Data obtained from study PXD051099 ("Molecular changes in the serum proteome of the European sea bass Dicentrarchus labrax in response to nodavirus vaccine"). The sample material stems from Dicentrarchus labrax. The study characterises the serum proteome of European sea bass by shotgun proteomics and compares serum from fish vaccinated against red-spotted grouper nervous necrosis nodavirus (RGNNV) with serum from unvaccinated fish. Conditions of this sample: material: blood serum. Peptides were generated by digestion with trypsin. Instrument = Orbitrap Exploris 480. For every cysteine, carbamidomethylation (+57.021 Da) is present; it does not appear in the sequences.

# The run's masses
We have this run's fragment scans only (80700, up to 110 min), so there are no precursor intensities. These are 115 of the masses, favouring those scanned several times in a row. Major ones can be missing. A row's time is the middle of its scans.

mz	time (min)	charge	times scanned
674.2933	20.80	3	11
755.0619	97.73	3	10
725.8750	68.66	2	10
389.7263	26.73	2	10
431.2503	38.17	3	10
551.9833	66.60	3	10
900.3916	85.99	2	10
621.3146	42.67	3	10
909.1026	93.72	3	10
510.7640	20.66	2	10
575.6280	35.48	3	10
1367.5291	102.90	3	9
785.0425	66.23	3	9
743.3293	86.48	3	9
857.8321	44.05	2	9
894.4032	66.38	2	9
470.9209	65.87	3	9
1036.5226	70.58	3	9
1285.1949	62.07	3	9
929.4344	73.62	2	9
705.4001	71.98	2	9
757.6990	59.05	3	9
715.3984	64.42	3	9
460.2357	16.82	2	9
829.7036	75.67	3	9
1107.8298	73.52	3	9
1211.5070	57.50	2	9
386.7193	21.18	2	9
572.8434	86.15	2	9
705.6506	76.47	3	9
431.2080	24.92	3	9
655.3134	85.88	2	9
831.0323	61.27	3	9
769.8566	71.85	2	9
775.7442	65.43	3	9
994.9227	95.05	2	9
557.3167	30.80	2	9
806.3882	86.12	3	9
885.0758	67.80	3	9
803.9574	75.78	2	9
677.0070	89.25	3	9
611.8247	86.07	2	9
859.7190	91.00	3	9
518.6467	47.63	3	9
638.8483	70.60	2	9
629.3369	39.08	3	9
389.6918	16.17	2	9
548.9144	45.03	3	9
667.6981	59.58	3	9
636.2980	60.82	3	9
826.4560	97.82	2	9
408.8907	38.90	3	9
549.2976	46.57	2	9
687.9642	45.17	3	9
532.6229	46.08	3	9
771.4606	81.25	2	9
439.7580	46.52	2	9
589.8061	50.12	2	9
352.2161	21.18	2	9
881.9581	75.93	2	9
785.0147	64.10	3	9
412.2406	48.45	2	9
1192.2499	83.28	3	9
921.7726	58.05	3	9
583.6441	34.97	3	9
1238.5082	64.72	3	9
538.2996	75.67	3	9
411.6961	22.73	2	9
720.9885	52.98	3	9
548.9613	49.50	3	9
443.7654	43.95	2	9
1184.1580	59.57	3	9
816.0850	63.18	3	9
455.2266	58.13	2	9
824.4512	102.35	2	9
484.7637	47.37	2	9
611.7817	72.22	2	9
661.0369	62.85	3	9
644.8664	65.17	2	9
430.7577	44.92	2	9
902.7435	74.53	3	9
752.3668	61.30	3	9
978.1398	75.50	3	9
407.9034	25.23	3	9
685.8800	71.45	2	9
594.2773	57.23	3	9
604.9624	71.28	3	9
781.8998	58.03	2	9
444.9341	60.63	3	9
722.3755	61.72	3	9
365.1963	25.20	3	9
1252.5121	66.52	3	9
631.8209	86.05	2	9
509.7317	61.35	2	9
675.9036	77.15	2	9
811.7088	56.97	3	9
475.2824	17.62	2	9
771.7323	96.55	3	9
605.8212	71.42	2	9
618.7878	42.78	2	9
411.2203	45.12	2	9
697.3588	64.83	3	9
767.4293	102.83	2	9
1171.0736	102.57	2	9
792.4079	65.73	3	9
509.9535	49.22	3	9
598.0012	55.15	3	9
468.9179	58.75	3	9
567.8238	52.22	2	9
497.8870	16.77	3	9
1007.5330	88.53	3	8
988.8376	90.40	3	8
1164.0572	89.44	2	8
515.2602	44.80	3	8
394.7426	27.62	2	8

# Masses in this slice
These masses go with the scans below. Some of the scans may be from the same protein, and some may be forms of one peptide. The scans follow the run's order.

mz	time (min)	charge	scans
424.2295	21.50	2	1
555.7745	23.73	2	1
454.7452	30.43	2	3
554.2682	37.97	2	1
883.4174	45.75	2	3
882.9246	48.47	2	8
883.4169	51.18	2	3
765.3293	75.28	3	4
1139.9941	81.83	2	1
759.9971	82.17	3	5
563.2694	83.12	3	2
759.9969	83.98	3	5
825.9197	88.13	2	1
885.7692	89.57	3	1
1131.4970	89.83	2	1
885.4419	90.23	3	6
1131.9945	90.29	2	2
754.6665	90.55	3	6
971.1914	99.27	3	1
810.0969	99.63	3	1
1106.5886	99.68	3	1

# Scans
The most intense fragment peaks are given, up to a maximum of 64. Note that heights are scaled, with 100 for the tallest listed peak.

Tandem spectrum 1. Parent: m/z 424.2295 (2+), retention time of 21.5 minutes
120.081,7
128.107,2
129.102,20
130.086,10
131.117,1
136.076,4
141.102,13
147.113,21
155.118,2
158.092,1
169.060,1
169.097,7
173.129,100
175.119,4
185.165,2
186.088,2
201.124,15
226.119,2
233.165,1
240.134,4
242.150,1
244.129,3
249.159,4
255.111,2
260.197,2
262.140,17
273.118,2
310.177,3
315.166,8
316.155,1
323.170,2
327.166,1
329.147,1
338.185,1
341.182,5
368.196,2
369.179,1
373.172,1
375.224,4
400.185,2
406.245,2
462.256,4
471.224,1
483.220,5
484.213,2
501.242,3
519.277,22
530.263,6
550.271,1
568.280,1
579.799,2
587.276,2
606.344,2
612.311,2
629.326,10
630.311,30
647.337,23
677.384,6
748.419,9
Ions assigned: [(173.129, "a2"), (630.311, "y6-NH3"), (647.337, "y6"), (519.277, "y5"), (147.113, "y1"), (129.102, "y1-H2O"), (262.140, "y2"), (201.124, "b2"), (629.326, "y6-H2O"), (130.086, "y1-NH3"), (315.166, "y6-H2O^2"), (375.224, "y3"), (462.256, "y4"), (244.129, "y2-H2O"), (368.196, "b4-H2O"), (273.118, "internal-QGS"), (186.088, "internal-QG"), (255.111, "internal-QGS-H2O"), (242.150, "internal-LQ"), (369.179, "b4-NH3"), (158.092, "internal-QG-CO"), (373.172, "internal-GSID")]
Top hit: SLQGSIDK
Reliability: very strong, 99%
Lower-ranked matches: nothing close
Protein: Complement C3 (LOC127354389, A0A8C4HN87)

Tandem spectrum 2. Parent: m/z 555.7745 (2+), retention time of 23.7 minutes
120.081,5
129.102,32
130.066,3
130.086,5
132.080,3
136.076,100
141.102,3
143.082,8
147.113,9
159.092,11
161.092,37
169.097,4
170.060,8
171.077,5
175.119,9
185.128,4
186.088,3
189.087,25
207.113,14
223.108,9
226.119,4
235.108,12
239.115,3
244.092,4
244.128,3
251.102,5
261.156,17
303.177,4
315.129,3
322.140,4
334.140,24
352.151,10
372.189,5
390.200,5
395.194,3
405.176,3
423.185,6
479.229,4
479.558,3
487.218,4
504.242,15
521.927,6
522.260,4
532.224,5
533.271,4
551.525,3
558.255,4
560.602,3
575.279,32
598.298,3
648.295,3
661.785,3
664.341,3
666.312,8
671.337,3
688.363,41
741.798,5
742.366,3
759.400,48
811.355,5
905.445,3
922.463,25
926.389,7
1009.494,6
Ions assigned: [(136.076, "immonium Y"), (759.400, "y7"), (688.363, "y6"), (161.092, "a2"), (129.102, "y1-H2O"), (575.279, "y5"), (189.087, "b2"), (922.463, "y8"), (334.140, "b3-H2O"), (261.156, "y2"), (504.242, "y4"), (207.113, "internal-YA-CO"), (235.108, "internal-YA"), (352.151, "b3"), (223.108, "internal-SY-CO"), (147.113, "y1"), (423.185, "b4"), (1009.494, "y9"), (372.189, "y3-H2O"), (390.200, "y3"), (251.102, "internal-SY"), (171.077, "b2-H2O"), (130.086, "y1-NH3"), (244.092, "internal-NE"), (322.140, "internal-SYA"), (558.255, "y5-NH3"), (185.128, "internal-AL"), (487.218, "y4-NH3"), (244.128, "y2-NH3"), (405.176, "b4-H2O"), (671.337, "y6-NH3"), (742.366, "y7-NH3"), (186.088, "internal-AN"), (315.129, "internal-ANE"), (905.445, "y8-NH3"), (395.194, "a4")]
Top hit: TSYALANENK
Reliability: very strong, 99%
Lower-ranked matches: nothing close
Protein: Complement C3 (LOC127354389, A0A8C4HN87)

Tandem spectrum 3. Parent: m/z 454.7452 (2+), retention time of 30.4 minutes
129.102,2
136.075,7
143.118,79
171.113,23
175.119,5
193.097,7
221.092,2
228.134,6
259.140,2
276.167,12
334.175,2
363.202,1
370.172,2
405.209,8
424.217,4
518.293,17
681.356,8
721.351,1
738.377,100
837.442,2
Ions assigned: [(738.377, "y6"), (143.118, "a2"), (171.113, "b2"), (518.293, "y4"), (276.167, "y2"), (681.356, "y5"), (405.209, "y3"), (193.097, "internal-GY-CO"), (136.075, "immonium Y"), (228.134, "b3"), (175.119, "y1"), (334.175, "internal-GYL"), (259.140, "y2-NH3"), (837.442, "y7"), (221.092, "internal-GY"), (721.351, "y6-NH3")]
Top hit: AVGYLETR
Reliability: very strong, 99%
Lower-ranked matches: nothing close
Protein: Complement C3 (LOC127354389, A0A8C4HN87)

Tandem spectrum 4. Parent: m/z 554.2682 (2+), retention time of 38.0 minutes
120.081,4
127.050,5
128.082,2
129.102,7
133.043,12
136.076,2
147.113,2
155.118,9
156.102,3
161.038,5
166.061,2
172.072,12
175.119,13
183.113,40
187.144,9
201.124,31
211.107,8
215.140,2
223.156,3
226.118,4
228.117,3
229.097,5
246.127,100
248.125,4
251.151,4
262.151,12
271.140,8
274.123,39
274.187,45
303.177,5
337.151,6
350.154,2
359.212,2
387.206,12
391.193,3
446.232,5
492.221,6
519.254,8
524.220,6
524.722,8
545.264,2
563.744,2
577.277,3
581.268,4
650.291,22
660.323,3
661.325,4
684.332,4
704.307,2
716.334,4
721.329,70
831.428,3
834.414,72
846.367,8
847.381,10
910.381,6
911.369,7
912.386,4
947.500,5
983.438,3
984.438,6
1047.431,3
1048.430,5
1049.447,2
Ions assigned: [(246.127, "a2"), (834.414, "y7"), (721.329, "y6"), (274.123, "b2"), (650.291, "y5"), (175.119, "y1"), (133.043, "a1"), (387.206, "b3"), (262.151, "y2"), (519.254, "y4"), (947.500, "y8"), (391.193, "y3"), (704.307, "y6-NH3"), (545.264, "precursor-H2O^2"), (359.212, "a3")]
Top hit: CLIAMQESR
Reliability: very strong, 99%
Lower-ranked matches: nothing close
Protein: Complement C3 (LOC127354389, A0A8C4HN87)

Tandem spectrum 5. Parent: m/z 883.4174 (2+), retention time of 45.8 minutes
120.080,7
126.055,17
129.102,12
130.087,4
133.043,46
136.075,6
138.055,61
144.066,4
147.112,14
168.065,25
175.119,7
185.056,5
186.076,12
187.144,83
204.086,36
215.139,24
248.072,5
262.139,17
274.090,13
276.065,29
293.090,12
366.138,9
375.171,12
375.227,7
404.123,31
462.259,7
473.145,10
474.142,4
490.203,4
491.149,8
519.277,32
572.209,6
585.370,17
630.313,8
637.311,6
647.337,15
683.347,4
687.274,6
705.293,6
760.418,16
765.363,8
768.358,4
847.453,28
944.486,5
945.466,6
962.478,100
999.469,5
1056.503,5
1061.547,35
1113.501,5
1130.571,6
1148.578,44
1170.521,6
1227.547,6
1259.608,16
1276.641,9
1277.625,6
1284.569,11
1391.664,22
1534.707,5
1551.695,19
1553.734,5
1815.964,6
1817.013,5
Against scan 1, this peptide measures about 918.38 Da heavier. Shared peaks include scan 1's y1, y2, y3, y4, y5 and y6.
Ions assigned: [(962.478, "y9"), (187.144, "a2"), (133.043, "immonium C(cam)"), (1148.578, "y11"), (1061.547, "y10"), (519.277, "y5"), (404.123, "internal-CDQ"), (276.065, "internal-CD"), (847.453, "y8"), (215.139, "b2"), (1391.664, "y13"), (1551.695, "y14"), (262.139, "y2"), (760.418, "y7"), (1259.608, "y12-NH3"), (647.337, "y6"), (147.112, "y1"), (375.171, "b3"), (129.102, "y1-H2O"), (1276.641, "y12"), (630.313, "y6-NH3"), (462.259, "y4"), (375.227, "y3"), (705.293, "b6"), (1130.571, "y11-H2O"), (687.274, "b6-H2O"), (248.072, "internal-CD-CO"), (130.087, "y1-NH3")]
Top hit: TICDQSVN[Deamidated]SLQGSIDK
Reliability: very strong, 99%
Lower-ranked matches: nothing close
Protein: Complement C3 (LOC127354389, A0A8C4HN87)

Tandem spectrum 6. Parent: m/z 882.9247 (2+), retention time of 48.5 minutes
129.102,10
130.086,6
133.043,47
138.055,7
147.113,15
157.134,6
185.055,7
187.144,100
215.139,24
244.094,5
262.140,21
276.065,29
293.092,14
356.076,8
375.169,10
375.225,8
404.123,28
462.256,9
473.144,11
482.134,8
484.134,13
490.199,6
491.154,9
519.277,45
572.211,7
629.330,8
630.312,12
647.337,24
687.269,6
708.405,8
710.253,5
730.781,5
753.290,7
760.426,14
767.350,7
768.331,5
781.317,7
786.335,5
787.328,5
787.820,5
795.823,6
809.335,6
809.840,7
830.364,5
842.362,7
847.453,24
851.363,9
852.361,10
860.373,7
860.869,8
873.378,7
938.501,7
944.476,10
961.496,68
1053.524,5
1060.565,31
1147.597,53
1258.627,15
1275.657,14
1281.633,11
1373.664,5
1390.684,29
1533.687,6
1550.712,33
Compared with scan 5, the neutral mass is about 0.99 Da lighter. Recurring here: scan 5's y1, y2, y3, y4, y5, y6, y7 and y8. Shifted by that mass: that scan's y9 to 961.496, y10 to 1060.565, y11 to 1147.597, y12 to 1275.657, y13 to 1390.684.
Ions assigned: [(187.144, "a2"), (961.496, "y9"), (1147.597, "y11"), (133.043, "immonium C(cam)"), (519.277, "y5"), (1550.712, "y14"), (1060.565, "y10"), (1390.684, "y13"), (276.065, "internal-CD"), (404.123, "internal-CDQ"), (847.453, "y8"), (215.139, "b2"), (647.337, "y6"), (262.140, "y2"), (147.113, "y1"), (1258.627, "y12-NH3"), (760.426, "y7"), (1275.657, "y12"), (630.312, "y6-NH3"), (375.169, "b3"), (129.102, "y1-H2O"), (944.476, "y9-NH3"), (462.256, "y4"), (491.154, "internal-CDQS"), (375.225, "y3"), (629.330, "y6-H2O"), (767.350, "y14-NH3^2"), (130.086, "y1-NH3"), (1533.687, "y14-NH3"), (490.199, "b4"), (244.094, "internal-DQ"), (787.328, "b7-NH3"), (1373.664, "y13-NH3")]
Top hit: TICDQSVNSLQGSIDK
Reliability: very strong, 99%
Lower-ranked matches: nothing close
Protein: Complement C3 (LOC127354389, A0A8C4HN87)

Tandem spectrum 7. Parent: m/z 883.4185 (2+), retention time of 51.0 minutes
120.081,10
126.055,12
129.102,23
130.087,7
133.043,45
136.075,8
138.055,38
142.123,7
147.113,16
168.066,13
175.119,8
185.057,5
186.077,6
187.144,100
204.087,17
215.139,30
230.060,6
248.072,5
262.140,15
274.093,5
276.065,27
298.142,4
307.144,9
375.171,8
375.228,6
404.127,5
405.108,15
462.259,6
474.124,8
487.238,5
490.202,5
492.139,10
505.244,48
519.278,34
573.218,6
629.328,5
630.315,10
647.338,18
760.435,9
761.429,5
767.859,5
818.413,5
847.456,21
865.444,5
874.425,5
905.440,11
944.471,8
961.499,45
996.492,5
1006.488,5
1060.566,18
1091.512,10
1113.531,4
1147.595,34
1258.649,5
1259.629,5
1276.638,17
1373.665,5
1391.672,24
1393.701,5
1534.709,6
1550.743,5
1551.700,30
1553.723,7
Same precursor as scan 5, but 5 min later. A modification may sit on another residue here, which would move the fragments between the two sites. Shared peaks include scan 5's y4, y5, y6, y7, y8, y12, y13 and y14.
Ions assigned: [(187.144, "a2"), (961.499, "y9"), (133.043, "immonium C(cam)"), (519.278, "y5"), (1147.595, "y11"), (215.139, "b2"), (1551.700, "y14"), (276.065, "internal-CD"), (1391.672, "y13"), (129.102, "y1-H2O"), (847.456, "y8"), (647.338, "y6"), (1060.566, "y10"), (1276.638, "y12"), (147.113, "y1"), (262.140, "y2"), (405.108, "internal-CDQ[Deamidated]"), (630.315, "y6-NH3"), (492.139, "internal-CDQ[Deamidated]S"), (760.435, "y7"), (944.471, "y9-NH3"), (375.171, "b3"), (130.087, "y1-NH3"), (462.259, "y4"), (375.228, "y3"), (1259.629, "y12-NH3"), (629.328, "y6-H2O"), (1258.649, "y12-H2O"), (874.425, "precursor-H2O^2"), (490.202, "b4"), (248.072, "internal-CD-CO"), (1373.665, "y13-H2O")]
Top hit: TICDQ[Deamidated]SVNSLQGSIDK
Reliability: very strong, 99%
Lower-ranked matches: nothing close
Protein: Complement C3 (LOC127354389, A0A8C4HN87)

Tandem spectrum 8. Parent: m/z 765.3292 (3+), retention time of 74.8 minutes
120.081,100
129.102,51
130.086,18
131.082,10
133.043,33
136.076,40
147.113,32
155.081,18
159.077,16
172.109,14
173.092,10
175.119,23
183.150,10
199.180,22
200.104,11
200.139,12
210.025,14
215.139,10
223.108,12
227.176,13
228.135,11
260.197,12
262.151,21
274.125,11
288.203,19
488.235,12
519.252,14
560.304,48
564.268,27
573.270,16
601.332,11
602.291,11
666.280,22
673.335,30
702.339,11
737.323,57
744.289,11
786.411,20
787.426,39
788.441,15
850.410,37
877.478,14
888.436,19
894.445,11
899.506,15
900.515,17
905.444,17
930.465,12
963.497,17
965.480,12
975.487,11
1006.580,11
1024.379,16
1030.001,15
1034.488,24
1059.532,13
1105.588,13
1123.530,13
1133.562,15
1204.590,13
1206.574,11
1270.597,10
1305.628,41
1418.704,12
Against scan 4, this peptide measures about 1186.44 Da heavier. Shared peaks include that scan's y1, y2 and y4.
Ions assigned: [(120.081, "immonium F"), (737.323, "y6"), (850.410, "y7"), (133.043, "immonium C(cam)"), (175.119, "y1"), (666.280, "y5"), (262.151, "y2"), (786.411, "y7-CH4SO"), (963.497, "y8"), (1024.379, "b11"), (519.252, "y4"), (1123.530, "y9"), (1059.532, "y9-CH4SO"), (602.291, "y5-CH4SO"), (1270.597, "y10")]
Top hit: AGTDSDASM[Oxidation]TAFCLIAM[Oxidation]QESR
Reliability: strong, 90%
Lower-ranked matches: nothing close
Protein: Complement C3 (LOC127354389, A0A8C4HN87)

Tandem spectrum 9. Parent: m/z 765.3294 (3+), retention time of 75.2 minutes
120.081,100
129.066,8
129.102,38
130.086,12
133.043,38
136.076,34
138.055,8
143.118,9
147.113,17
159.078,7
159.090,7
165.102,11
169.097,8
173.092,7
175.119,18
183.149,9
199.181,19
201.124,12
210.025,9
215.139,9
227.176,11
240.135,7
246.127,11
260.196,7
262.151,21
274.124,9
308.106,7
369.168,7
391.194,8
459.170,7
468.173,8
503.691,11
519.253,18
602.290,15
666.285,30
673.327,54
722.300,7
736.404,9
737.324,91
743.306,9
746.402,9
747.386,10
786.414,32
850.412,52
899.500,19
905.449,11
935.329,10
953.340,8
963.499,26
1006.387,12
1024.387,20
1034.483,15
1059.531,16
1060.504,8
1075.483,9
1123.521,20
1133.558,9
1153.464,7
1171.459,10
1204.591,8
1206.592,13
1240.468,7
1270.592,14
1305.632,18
Same precursor as scan 8 and at about the same time. The peaks in common include scan 8's y2, y4, y5, y6, y7, y8, y9 and y10.
Ions assigned: [(120.081, "immonium F"), (737.324, "y6"), (673.327, "y6-CH4SO"), (850.412, "y7"), (133.043, "immonium C(cam)"), (786.414, "y7-CH4SO"), (666.285, "y5"), (963.499, "y8"), (262.151, "y2"), (1024.387, "b11"), (1123.521, "y9"), (199.181, "internal-LI-CO"), (899.500, "y8-CH4SO"), (175.119, "y1"), (519.253, "y4"), (1059.531, "y9-CH4SO"), (602.290, "y5-CH4SO"), (1270.592, "y10"), (1206.592, "y10-CH4SO"), (1006.387, "b11-H2O"), (227.176, "internal-LI"), (246.127, "internal-CL-CO"), (1171.459, "b12"), (935.329, "b10-H2O"), (274.124, "internal-CL"), (391.194, "y3"), (129.066, "b2"), (953.340, "b10"), (308.106, "internal-FC"), (1153.464, "b12-H2O"), (369.168, "y6^2"), (159.078, "internal-GT"), (173.092, "internal-TA")]
Top hit: AGTDSDASM[Oxidation]TAFCLIAM[Oxidation]QESR
Reliability: very strong, 99%
Lower-ranked matches: nothing close
Protein: Complement C3 (LOC127354389, A0A8C4HN87)

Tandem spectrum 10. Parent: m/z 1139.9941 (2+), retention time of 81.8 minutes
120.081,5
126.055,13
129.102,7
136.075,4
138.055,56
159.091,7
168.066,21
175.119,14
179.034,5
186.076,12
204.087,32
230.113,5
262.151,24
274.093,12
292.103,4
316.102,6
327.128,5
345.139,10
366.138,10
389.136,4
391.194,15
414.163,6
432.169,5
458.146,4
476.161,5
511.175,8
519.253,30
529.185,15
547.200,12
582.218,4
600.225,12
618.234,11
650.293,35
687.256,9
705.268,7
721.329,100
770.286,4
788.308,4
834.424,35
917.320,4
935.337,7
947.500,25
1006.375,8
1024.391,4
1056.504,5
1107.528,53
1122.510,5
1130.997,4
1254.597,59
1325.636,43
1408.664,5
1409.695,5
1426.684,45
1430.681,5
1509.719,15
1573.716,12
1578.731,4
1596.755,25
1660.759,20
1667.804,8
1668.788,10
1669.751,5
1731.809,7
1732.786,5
Ions assigned: [(721.329, "y6"), (1254.597, "y10"), (1107.528, "y9"), (1426.684, "y12"), (1325.636, "y11"), (650.293, "y5"), (519.253, "y4"), (947.500, "y8"), (1596.755, "y14-CH4SO"), (262.151, "y2"), (1660.759, "y14"), (529.185, "b6-H2O"), (1509.719, "y13-CH4SO"), (391.194, "y3"), (175.119, "y1"), (600.225, "b7-H2O"), (1573.716, "y13"), (547.200, "b6"), (618.234, "b7"), (345.139, "b4"), (687.256, "b8-H2O"), (1006.375, "b11-H2O"), (935.337, "b10-H2O"), (705.268, "b8"), (414.163, "b5-H2O"), (327.128, "b4-H2O"), (1408.664, "y12-H2O"), (120.081, "immonium F"), (432.169, "b5"), (230.113, "b3"), (788.308, "b9-CH4SO"), (1024.391, "b11")]
Top hit: AGTDSDASM[Oxidation]TAFCLIAMQESR at M+1
Reliability: very strong, 99%
Lower-ranked matches: nothing close
Protein: Complement C3 (LOC127354389, A0A8C4HN87)

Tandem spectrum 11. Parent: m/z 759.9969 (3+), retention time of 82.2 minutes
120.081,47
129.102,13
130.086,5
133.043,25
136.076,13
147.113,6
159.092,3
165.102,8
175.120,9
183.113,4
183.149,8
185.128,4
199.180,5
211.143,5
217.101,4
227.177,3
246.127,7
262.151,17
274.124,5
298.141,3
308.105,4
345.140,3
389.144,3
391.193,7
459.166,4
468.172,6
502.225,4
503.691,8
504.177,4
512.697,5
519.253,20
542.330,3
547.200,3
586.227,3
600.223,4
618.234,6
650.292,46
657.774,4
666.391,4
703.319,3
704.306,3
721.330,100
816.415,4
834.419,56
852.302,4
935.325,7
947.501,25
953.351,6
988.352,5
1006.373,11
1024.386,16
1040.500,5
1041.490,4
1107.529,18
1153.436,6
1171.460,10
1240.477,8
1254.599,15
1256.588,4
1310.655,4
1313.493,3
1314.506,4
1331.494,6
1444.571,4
Against scan 8, the neutral mass is about 16.00 Da lighter. The peaks in common include that scan's b11, y1, y2 and y4. Shifted by that mass: that scan's y5 to 650.292, y6 to 721.330, y7 to 834.419, y8 to 947.501, y9 to 1107.529.
Ions assigned: [(721.330, "y6"), (834.419, "y7"), (120.081, "immonium F"), (650.292, "y5"), (133.043, "immonium C(cam)"), (947.501, "y8"), (519.253, "y4"), (1107.529, "y9"), (262.151, "y2"), (1024.386, "b11"), (1254.599, "y10"), (1006.373, "b11-H2O"), (1171.460, "b12"), (175.120, "y1"), (391.193, "y3"), (246.127, "internal-CL-CO"), (953.351, "b10"), (1331.494, "b13"), (1153.436, "b12-H2O"), (618.234, "b7"), (199.180, "internal-LI-CO"), (274.124, "internal-CL"), (600.223, "b7-H2O"), (308.105, "internal-FC"), (185.128, "internal-IA"), (1444.571, "b14"), (852.302, "b9"), (502.225, "y4-NH3"), (345.140, "b4"), (704.306, "y6-NH3"), (227.177, "internal-LI"), (547.200, "b6"), (703.319, "y6-H2O")]
Top hit: AGTDSDASM[Oxidation]TAFCLIAMQESR
Reliability: very strong, 99%
Lower-ranked matches: nothing close
Protein: Complement C3 (LOC127354389, A0A8C4HN87)

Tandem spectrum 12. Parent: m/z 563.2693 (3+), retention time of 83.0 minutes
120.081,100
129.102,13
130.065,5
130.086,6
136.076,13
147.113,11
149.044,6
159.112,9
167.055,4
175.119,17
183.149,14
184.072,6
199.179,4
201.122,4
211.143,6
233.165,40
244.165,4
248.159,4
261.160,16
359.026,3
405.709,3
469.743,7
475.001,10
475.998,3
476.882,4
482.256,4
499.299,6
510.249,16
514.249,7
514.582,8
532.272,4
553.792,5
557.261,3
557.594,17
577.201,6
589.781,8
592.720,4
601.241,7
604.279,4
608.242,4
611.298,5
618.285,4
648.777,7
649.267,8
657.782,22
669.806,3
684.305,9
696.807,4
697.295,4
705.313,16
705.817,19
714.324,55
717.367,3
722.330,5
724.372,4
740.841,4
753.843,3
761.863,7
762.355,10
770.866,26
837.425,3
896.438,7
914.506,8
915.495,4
Ions assigned: [(120.081, "immonium F"), (714.324, "y12^2"), (233.165, "a2"), (770.866, "y13^2"), (657.782, "y11^2"), (705.817, "y12-NH3^2"), (175.119, "y1"), (557.594, "precursor-NH3^3"), (510.249, "y4"), (705.313, "y12-H2O^2"), (261.160, "b2"), (762.355, "y13-NH3^2"), (514.582, "y13^3 13C"), (649.267, "y11-NH3^2"), (514.249, "y13^3"), (601.241, "y10^2"), (761.863, "y13-H2O^2"), (648.777, "y11-H2O^2"), (557.261, "precursor-H2O^3")]
Top hit: FLILNAQQPDGMFR and a calcium ion in place of two protons (+37.947 Da), position not fixed by the fragments
Reliability: very weak, 25%
Lower-ranked matches: nothing close
Protein: Complement C3 (LOC127354389, A0A8C4HN87), if the peptide is right

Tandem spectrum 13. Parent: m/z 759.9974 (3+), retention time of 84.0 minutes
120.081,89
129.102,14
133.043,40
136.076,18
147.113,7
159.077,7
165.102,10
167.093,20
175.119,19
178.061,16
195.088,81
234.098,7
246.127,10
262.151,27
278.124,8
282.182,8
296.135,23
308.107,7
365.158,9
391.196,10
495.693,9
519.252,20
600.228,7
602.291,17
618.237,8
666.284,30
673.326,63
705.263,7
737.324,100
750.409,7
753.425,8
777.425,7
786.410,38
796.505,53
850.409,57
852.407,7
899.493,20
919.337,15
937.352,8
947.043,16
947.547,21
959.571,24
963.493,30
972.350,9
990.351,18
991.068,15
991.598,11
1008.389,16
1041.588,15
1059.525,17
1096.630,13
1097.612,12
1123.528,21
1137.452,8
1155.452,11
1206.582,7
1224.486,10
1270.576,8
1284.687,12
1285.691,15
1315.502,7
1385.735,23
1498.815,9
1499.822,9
Same precursor as scan 11, but 2 min later. A modification may sit on another residue here, which would move the fragments between the two sites. The peaks in common include scan 11's b7, y1, y2, y3 and y4.
Ions assigned: [(737.324, "y6"), (120.081, "immonium F"), (673.326, "y6-CH4SO"), (850.409, "y7"), (133.043, "immonium C(cam)"), (786.410, "y7-CH4SO"), (666.284, "y5"), (963.493, "y8"), (262.151, "y2"), (1123.528, "y9"), (519.252, "y4"), (899.493, "y8-CH4SO"), (175.119, "y1"), (602.291, "y5-CH4SO"), (1059.525, "y9-CH4SO"), (1008.389, "b11"), (919.337, "b10-H2O"), (1155.452, "b12"), (391.196, "y3"), (1137.452, "b12-H2O"), (1270.576, "y10"), (937.352, "b10"), (618.237, "b7"), (705.263, "b8"), (1315.502, "b13"), (600.228, "b7-H2O")]
Top hit: AGTDSDASMTAFCLIAM[Oxidation]QESR
Reliability: very strong, 99%
Lower-ranked matches: nothing close
Protein: Complement C3 (LOC127354389, A0A8C4HN87)

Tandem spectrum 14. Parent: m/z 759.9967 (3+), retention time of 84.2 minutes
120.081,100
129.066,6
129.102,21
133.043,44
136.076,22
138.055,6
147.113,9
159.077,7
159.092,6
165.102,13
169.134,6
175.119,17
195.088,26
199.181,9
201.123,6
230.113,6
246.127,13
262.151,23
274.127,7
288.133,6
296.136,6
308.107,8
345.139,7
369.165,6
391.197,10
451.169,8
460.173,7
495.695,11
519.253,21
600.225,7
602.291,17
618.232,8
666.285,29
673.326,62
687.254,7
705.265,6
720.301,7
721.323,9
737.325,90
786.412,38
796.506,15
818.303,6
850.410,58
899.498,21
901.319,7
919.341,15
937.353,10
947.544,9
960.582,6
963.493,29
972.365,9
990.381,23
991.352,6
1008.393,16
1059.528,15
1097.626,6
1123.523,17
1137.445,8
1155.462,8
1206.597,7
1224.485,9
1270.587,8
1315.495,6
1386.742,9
The same precursor as scan 11, but 2 min later. A modification may sit on another residue here, which would move the fragments between the two sites. The peaks in common include that scan's b4, b7, y1, y2, y3 and y4.
Ions assigned: [(120.081, "immonium F"), (737.325, "y6"), (673.326, "y6-CH4SO"), (850.410, "y7"), (133.043, "immonium C(cam)"), (786.412, "y7-CH4SO"), (666.285, "y5"), (963.493, "y8"), (990.381, "b11-H2O"), (262.151, "y2"), (519.253, "y4"), (899.498, "y8-CH4SO"), (175.119, "y1"), (602.291, "y5-CH4SO"), (1123.523, "y9"), (1008.393, "b11"), (1059.528, "y9-CH4SO"), (919.341, "b10-H2O"), (391.197, "y3"), (937.353, "b10"), (618.232, "b7"), (1137.445, "b12-H2O"), (1155.462, "b12"), (1270.587, "y10"), (308.107, "internal-FC"), (1206.597, "y10-CH4SO"), (159.077, "internal-GT"), (600.225, "b7-H2O"), (345.139, "b4"), (720.301, "y6-NH3"), (687.254, "b8-H2O"), (129.066, "b2"), (818.303, "b9-H2O"), (1315.495, "b13"), (230.113, "b3"), (705.265, "b8"), (369.165, "y6^2")]
Top hit: AGTDSDASMTAFCLIAM[Oxidation]QESR
Reliability: very strong, 99%
Lower-ranked matches: nothing close
Protein: Complement C3 (LOC127354389, A0A8C4HN87)

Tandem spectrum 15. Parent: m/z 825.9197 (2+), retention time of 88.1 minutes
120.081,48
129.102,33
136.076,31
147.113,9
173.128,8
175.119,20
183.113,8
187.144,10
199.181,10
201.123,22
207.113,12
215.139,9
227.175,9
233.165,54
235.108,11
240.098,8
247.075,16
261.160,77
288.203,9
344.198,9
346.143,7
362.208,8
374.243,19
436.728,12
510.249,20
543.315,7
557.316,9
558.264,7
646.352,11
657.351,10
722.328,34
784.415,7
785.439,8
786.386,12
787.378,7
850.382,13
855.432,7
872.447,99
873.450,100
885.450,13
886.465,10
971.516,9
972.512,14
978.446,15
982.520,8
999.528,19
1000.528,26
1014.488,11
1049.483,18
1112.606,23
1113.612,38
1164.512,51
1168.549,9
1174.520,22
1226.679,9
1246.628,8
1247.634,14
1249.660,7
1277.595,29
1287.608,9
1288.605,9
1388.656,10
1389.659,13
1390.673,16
Ions assigned: [(261.160, "b2"), (233.165, "a2"), (1164.512, "y10"), (120.081, "immonium F"), (722.328, "y6"), (1277.595, "y11"), (175.119, "y1"), (510.249, "y4"), (374.243, "b3"), (1049.483, "y9"), (1390.673, "y12"), (978.446, "y8"), (850.382, "y7")]
Top hit: FLILN[Deamidated]AQQPDGMFR
Reliability: very strong, 99%
Lower-ranked matches: nothing close
Protein: Complement C3 (LOC127354389, A0A8C4HN87)

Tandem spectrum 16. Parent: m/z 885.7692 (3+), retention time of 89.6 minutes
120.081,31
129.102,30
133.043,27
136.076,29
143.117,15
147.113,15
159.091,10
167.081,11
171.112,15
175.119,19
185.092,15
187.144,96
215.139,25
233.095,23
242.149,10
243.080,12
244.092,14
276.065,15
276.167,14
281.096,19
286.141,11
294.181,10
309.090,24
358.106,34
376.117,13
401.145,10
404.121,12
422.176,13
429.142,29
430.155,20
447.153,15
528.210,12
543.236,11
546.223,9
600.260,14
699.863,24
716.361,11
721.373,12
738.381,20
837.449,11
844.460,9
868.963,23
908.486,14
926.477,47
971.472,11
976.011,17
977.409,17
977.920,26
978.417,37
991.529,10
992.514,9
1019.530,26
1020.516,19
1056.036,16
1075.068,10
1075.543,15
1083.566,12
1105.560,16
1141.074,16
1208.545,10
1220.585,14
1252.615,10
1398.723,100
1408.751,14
Against scan 3, this peptide measures about 1746.81 Da heavier. Shared peaks include that scan's y1, y2, y6 and y7.
Ions assigned: [(187.144, "a2"), (926.477, "y17^2"), (136.076, "immonium Y"), (133.043, "immonium C(cam)"), (1019.530, "y19^2"), (215.139, "b2"), (868.963, "y16^2"), (738.381, "y6"), (175.119, "y1"), (976.011, "y18^2"), (1141.074, "y21^2"), (1408.751, "y13"), (276.167, "y2"), (908.486, "y8"), (1083.566, "y20^2"), (837.449, "y7")]
Top hit: TICDQSVN[Deamidated]SLQGSIDKAVGYLETR
Reliability: strong, 95%
Lower-ranked matches: TICDQSVNSLQ[Deamidated]GSIDKAVGYLETR (very weak, 5%)
Protein: Complement C3 (LOC127354389, A0A8C4HN87)

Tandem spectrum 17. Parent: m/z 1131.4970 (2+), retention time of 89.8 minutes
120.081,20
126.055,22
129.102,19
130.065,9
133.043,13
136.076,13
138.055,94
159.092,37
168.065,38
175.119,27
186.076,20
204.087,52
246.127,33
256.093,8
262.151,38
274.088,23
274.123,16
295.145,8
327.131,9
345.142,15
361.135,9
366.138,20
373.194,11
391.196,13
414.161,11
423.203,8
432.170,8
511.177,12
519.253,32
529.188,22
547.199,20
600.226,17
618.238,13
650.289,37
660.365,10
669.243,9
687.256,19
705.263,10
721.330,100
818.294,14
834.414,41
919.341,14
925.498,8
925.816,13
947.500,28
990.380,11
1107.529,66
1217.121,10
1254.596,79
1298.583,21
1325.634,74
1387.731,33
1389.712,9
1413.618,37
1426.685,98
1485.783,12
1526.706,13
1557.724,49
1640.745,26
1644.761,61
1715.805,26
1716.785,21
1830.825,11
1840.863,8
Relative to scan 14, this peptide measures about 15.99 Da lighter. Shared peaks include scan 14's b4, b7, b8, y1, y2, y3 and y4. Shifted by that mass: scan 14's y5 to 650.289, y6 to 721.330, y7 to 834.414, y8 to 947.500, y9 to 1107.529.
Ions assigned: [(721.330, "y6"), (1426.685, "y12"), (1254.596, "y10"), (1325.634, "y11"), (1107.529, "y9"), (1644.761, "y14"), (1557.724, "y13"), (834.414, "y7"), (262.151, "y2"), (650.289, "y5"), (246.127, "internal-CL-CO"), (519.253, "y4"), (947.500, "y8"), (175.119, "y1"), (1715.805, "y15"), (529.188, "b6-H2O"), (120.081, "immonium F"), (547.199, "b6"), (687.256, "b8-H2O"), (600.226, "b7-H2O"), (274.123, "internal-CL"), (345.142, "b4"), (919.341, "b10-H2O"), (818.294, "b9-H2O"), (391.196, "y3"), (133.043, "immonium C(cam)"), (618.238, "b7"), (1830.825, "y16"), (990.380, "b11-H2O"), (414.161, "b5-H2O"), (705.263, "b8"), (327.131, "b4-H2O"), (361.135, "internal-GTDS"), (432.170, "b5")]
Top hit: AGTDSDASMTAFCLIAMQESR
Reliability: very strong, 99%
Lower-ranked matches: nothing close
Protein: Complement C3 (LOC127354389, A0A8C4HN87)

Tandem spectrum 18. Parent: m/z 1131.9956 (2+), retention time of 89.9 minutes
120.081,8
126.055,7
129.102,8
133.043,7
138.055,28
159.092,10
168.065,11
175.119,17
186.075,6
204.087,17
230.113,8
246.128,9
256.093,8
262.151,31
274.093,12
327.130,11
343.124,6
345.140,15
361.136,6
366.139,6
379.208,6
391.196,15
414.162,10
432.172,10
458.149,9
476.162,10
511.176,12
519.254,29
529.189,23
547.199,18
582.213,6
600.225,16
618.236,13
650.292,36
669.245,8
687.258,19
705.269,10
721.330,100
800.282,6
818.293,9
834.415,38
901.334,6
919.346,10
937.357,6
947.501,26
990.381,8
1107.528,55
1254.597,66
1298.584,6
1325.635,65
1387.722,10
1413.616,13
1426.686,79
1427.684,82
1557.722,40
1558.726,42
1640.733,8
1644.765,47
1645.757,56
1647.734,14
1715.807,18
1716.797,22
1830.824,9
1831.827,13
Ions assigned: [(721.330, "y6"), (1427.684, "y12 13C"), (1426.686, "y12"), (1254.597, "y10"), (1325.635, "y11"), (1645.757, "y14 13C"), (1107.528, "y9"), (1644.765, "y14"), (1558.726, "y13 13C"), (1557.722, "y13"), (834.415, "y7"), (650.292, "y5"), (262.151, "y2"), (519.254, "y4"), (947.501, "y8"), (529.189, "b6-H2O"), (687.258, "b8-H2O"), (547.199, "b6"), (175.119, "y1"), (600.225, "b7-H2O"), (345.140, "b4"), (391.196, "y3"), (618.236, "b7"), (1831.827, "y16 13C"), (327.130, "b4-H2O"), (705.269, "b8"), (414.162, "b5-H2O"), (919.346, "b10-H2O"), (432.172, "b5"), (818.293, "b9-H2O"), (1830.824, "y16"), (990.381, "b11-H2O"), (120.081, "immonium F"), (230.113, "b3"), (133.043, "immonium C(cam)"), (361.136, "internal-GTDS"), (937.357, "b10")]
Top hit: AGTDSDASMTAFCLIAMQESR at M+1
Reliability: very strong, 99%
Lower-ranked matches: nothing close
Protein: Complement C3 (LOC127354389, A0A8C4HN87)

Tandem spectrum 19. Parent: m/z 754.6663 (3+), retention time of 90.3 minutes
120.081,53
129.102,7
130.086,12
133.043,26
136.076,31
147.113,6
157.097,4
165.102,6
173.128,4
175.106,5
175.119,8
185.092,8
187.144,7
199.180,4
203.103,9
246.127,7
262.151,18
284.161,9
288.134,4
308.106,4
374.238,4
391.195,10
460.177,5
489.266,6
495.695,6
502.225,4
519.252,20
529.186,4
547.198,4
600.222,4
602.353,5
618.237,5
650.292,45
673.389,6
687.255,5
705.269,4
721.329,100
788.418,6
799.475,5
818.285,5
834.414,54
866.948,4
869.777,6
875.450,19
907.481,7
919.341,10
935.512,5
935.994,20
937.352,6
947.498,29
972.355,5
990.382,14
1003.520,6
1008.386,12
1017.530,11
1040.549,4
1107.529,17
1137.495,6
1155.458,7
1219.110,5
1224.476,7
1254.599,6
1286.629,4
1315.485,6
The same neutral mass as scan 17, in a different charge state and at about the same time. Recurring here: that scan's y3, y4, y5, y6, y7, y8, y9 and y10.
Ions assigned: [(721.329, "y6"), (834.414, "y7"), (120.081, "immonium F"), (650.292, "y5"), (947.498, "y8"), (133.043, "immonium C(cam)"), (519.252, "y4"), (262.151, "y2"), (1107.529, "y9"), (990.382, "b11-H2O"), (1008.386, "b11"), (919.341, "b10-H2O"), (391.195, "y3"), (175.119, "y1"), (1155.458, "b12"), (937.352, "b10"), (1315.485, "b13"), (1254.599, "y10"), (618.237, "b7"), (687.255, "b8-H2O"), (529.186, "b6-H2O"), (308.106, "internal-FC"), (705.269, "b8"), (502.225, "y4-NH3"), (547.198, "b6"), (600.222, "b7-H2O")]
Top hit: AGTDSDASMTAFCLIAMQESR
Reliability: very strong, 99%
Lower-ranked matches: nothing close
Protein: Complement C3 (LOC127354389, A0A8C4HN87)

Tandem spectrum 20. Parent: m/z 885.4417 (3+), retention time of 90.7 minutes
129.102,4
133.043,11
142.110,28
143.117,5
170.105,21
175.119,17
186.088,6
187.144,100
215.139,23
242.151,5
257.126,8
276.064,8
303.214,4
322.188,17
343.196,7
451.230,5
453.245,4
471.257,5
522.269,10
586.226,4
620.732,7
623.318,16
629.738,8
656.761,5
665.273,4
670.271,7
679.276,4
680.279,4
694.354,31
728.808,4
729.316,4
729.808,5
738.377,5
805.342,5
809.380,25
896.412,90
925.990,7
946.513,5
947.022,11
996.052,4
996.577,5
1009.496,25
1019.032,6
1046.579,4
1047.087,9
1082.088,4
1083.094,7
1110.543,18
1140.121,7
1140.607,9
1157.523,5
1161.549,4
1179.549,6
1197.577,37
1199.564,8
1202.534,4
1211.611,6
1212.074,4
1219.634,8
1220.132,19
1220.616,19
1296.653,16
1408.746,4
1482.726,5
Compared with scan 16, the neutral mass is about 0.98 Da lighter. Recurring here: that scan's b2, y1, y6 and y13. Shifted by that mass, divided by the ion's charge: that scan's y17^2 to 925.990, y19^2 to 1019.032.
Ions assigned: [(187.144, "a2"), (215.139, "b2"), (1220.616, "y22^2"), (175.119, "y1"), (133.043, "immonium C(cam)"), (925.990, "y17^2"), (1211.611, "y22-H2O^2"), (1019.032, "y19^2"), (738.377, "y6"), (1408.746, "y13"), (1212.074, "y22-NH3^2")]
Top hit: TICDQSVNSLQGSIDKAVGYLETR
Reliability: strong, 90%
Lower-ranked matches: nothing close
Protein: Complement C3 (LOC127354389, A0A8C4HN87)

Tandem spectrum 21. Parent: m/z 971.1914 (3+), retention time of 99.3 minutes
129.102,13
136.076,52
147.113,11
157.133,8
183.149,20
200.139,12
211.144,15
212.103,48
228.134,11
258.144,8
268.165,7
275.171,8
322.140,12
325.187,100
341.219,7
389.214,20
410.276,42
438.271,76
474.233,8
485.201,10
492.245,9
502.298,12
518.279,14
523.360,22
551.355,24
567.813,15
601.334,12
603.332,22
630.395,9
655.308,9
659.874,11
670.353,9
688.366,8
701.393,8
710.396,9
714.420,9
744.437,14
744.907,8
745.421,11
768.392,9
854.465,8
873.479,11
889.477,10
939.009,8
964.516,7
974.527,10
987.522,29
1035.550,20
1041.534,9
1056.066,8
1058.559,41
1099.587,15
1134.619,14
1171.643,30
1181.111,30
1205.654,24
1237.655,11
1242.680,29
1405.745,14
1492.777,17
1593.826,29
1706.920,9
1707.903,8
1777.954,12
Ions assigned: [(325.187, "b3"), (438.271, "b4"), (136.076, "immonium Y"), (212.103, "internal-PN"), (410.276, "a4"), (1058.559, "y9"), (1181.111, "y21^2"), (1171.643, "y10"), (987.522, "y8"), (1242.680, "y11"), (1593.826, "y14"), (1205.654, "b11"), (551.355, "b5"), (523.360, "a5"), (1035.550, "b9"), (183.149, "a2"), (389.214, "y3"), (1492.777, "y13"), (1099.587, "y20^2"), (211.144, "b2"), (1405.745, "y12"), (744.437, "y6"), (1134.619, "b10"), (129.102, "y1-H2O"), (601.334, "internal-PNLIY"), (502.298, "y4"), (322.140, "internal-SYA"), (200.139, "internal-NL-CO"), (1777.954, "y16"), (1237.655, "y22^2"), (147.113, "y1"), (228.134, "internal-NL"), (873.479, "y7"), (485.201, "internal-YSYA"), (974.527, "y18^2"), (889.477, "y16^2"), (1041.534, "y9-NH3"), (714.420, "b6"), (630.395, "y5"), (1706.920, "y15"), (258.144, "y2-NH3"), (939.009, "y17^2"), (688.366, "internal-PNLIYS"), (275.171, "y2"), (1056.066, "y19^2"), (964.516, "b8"), (341.219, "internal-NLI")]
Top hit: LPNLIYSYAVAITSYALANENKLNQK
Reliability: strong, 95%
Lower-ranked matches: PLNLIYSYAVAITSYALANENKLNQK (very weak, 5%)
Protein: Complement C3 (LOC127354389, A0A8C4HN87)

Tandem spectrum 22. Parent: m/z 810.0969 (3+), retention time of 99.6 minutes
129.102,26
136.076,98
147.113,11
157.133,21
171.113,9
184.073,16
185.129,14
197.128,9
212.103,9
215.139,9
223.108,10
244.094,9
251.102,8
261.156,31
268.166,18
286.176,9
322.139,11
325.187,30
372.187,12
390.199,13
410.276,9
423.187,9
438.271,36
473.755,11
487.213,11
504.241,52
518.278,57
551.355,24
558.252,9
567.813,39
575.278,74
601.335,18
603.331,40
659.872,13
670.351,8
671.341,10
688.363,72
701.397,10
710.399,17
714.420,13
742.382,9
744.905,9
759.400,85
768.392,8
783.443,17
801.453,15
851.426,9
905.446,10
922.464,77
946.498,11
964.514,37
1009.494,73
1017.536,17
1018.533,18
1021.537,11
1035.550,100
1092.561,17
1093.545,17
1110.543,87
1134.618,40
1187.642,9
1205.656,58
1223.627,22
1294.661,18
Compared with scan 21, this peptide measures about 483.28 Da lighter. Recurring here: scan 21's b4, b5, b6, b8, b9, b10, b11 and y1. Moved by the same mass: that scan's y6 to 261.156 (y2 here), y7 to 390.199 (y3 here), y8 to 504.241 (y4 here), y9 to 575.278 (y5 here), y10 to 688.363 (y6 here).
Ions assigned: [(1035.550, "b9"), (136.076, "immonium Y"), (1110.543, "y10"), (759.400, "y7"), (922.464, "y8"), (575.278, "y5"), (1009.494, "y9"), (688.363, "y6"), (1205.656, "b11"), (504.241, "y4"), (1134.618, "b10"), (964.514, "b8"), (438.271, "b4"), (261.156, "y2"), (325.187, "b3"), (129.102, "y1-H2O"), (551.355, "b5"), (1223.627, "y11"), (157.133, "internal-AI-CO"), (1294.661, "y12"), (601.335, "internal-PNLIY"), (1018.533, "b9-NH3"), (268.166, "internal-AIT-H2O"), (783.443, "b7-H2O"), (1017.536, "b9-H2O"), (801.453, "b7"), (185.129, "internal-AI"), (714.420, "b6"), (390.199, "y3"), (372.187, "y3-H2O"), (322.139, "internal-SYA"), (147.113, "y1"), (487.213, "y4-NH3"), (946.498, "b8-H2O"), (671.341, "y6-NH3"), (223.108, "internal-YS-CO"), (197.128, "internal-IT-H2O"), (212.103, "internal-PN"), (171.113, "internal-AV"), (1187.642, "b11-H2O"), (558.252, "y5-NH3"), (410.276, "a4"), (244.094, "internal-NE"), (423.187, "internal-TSYA"), (215.139, "internal-IT"), (286.176, "internal-AIT"), (670.351, "y6-H2O"), (251.102, "internal-YS")]
Top hit: LPNLIYSYAVAITSYALANENK
Reliability: moderate, 80%
Lower-ranked matches: PLNLIYSYAVAITSYALANENK (very weak, 20%)
Protein: Complement C3 (LOC127354389, A0A8C4HN87), if the peptide is right

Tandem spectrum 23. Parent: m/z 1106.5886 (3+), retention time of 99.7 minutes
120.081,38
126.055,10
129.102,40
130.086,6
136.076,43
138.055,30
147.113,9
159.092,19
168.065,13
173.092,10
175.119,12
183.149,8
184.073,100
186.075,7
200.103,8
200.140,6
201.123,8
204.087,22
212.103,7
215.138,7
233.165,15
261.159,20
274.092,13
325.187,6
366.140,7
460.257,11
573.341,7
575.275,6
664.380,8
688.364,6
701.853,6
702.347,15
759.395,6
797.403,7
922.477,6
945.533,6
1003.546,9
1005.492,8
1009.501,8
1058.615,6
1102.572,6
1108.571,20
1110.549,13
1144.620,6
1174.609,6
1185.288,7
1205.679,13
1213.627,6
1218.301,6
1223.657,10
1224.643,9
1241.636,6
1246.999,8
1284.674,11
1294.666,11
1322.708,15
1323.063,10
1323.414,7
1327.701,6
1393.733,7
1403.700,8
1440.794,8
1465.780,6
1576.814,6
Relative to scan 2, the neutral mass is about 2207.21 Da heavier. Shared peaks include scan 2's y1, y2, y5, y6, y7, y8 and y9.
Ions assigned: [(136.076, "immonium Y"), (129.102, "y1-H2O"), (261.159, "y2"), (1110.549, "y10"), (1294.666, "y12"), (147.113, "y1"), (1003.546, "b9"), (1440.794, "b13"), (1009.501, "y9"), (664.380, "b12^2"), (1393.733, "y13"), (200.140, "a3"), (130.086, "y1-NH3"), (922.477, "y8"), (325.187, "internal-LPN"), (575.275, "y5"), (688.364, "y6"), (759.395, "y7")]
Top hit: AVGYLETRLPNLIYSYAVAITSYALANENK
Reliability: strong, 90%
Lower-ranked matches: nothing close
Protein: Complement C3 (LOC127354389, A0A8C4HN87)

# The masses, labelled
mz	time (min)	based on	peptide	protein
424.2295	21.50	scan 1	SLQGSIDK	Complement C3 (A0A8C4HN87)
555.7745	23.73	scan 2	TSYALANENK	Complement C3 (A0A8C4HN87)
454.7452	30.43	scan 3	AVGYLETR	Complement C3 (A0A8C4HN87)
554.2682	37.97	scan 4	CLIAMQESR	Complement C3 (A0A8C4HN87)
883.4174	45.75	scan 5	TICDQSVN[Deamidated]SLQGSIDK	Complement C3 (A0A8C4HN87)
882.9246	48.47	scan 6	TICDQSVNSLQGSIDK	Complement C3 (A0A8C4HN87)
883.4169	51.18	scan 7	TICDQ[Deamidated]SVNSLQGSIDK	Complement C3 (A0A8C4HN87)
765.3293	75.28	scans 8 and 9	AGTDSDASM[Oxidation]TAFCLIAM[Oxidation]QESR	Complement C3 (A0A8C4HN87)
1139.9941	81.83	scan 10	AGTDSDASM[Oxidation]TAFCLIAMQESR at M+1	Complement C3 (A0A8C4HN87)
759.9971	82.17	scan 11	AGTDSDASM[Oxidation]TAFCLIAMQESR	Complement C3 (A0A8C4HN87)
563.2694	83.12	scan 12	FLILNAQQPDGMFR + a calcium ion in place of two protons (+37.947 Da) (site open) (only a guess)	Complement C3 (A0A8C4HN87), if the peptide is right
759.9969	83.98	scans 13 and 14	AGTDSDASMTAFCLIAM[Oxidation]QESR	Complement C3 (A0A8C4HN87)
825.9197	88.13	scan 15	FLILN[Deamidated]AQQPDGMFR	Complement C3 (A0A8C4HN87)
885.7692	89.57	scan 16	TICDQSVN[Deamidated]SLQGSIDKAVGYLETR (site uncertain)	Complement C3 (A0A8C4HN87)
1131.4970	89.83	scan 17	AGTDSDASMTAFCLIAMQESR	Complement C3 (A0A8C4HN87)
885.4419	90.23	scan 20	TICDQSVNSLQGSIDKAVGYLETR	Complement C3 (A0A8C4HN87)
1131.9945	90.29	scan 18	AGTDSDASMTAFCLIAMQESR at M+1	Complement C3 (A0A8C4HN87)
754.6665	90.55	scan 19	AGTDSDASMTAFCLIAMQESR	Complement C3 (A0A8C4HN87)
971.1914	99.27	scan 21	LPNLIYSYAVAITSYALANENKLNQK	Complement C3 (A0A8C4HN87)
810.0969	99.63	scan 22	LPNLIYSYAVAITSYALANENK (uncertain)	Complement C3 (A0A8C4HN87), if the peptide is right
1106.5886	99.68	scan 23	AVGYLETRLPNLIYSYAVAITSYALANENK	Complement C3 (A0A8C4HN87)

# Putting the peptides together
- Scans 1, 2, 3, 4, 5, 6, 7, 8, 9, 10, 11, 13, 14, 15, 16, 17, 18, 19, 20, 21 and 23: 10 peptides of Complement C3 (LOC127354389, A0A8C4HN87). These scans cover residues 1090-1103 and 1115-1185 of its 1641 residues. Scans 12 and 22 may belong here too.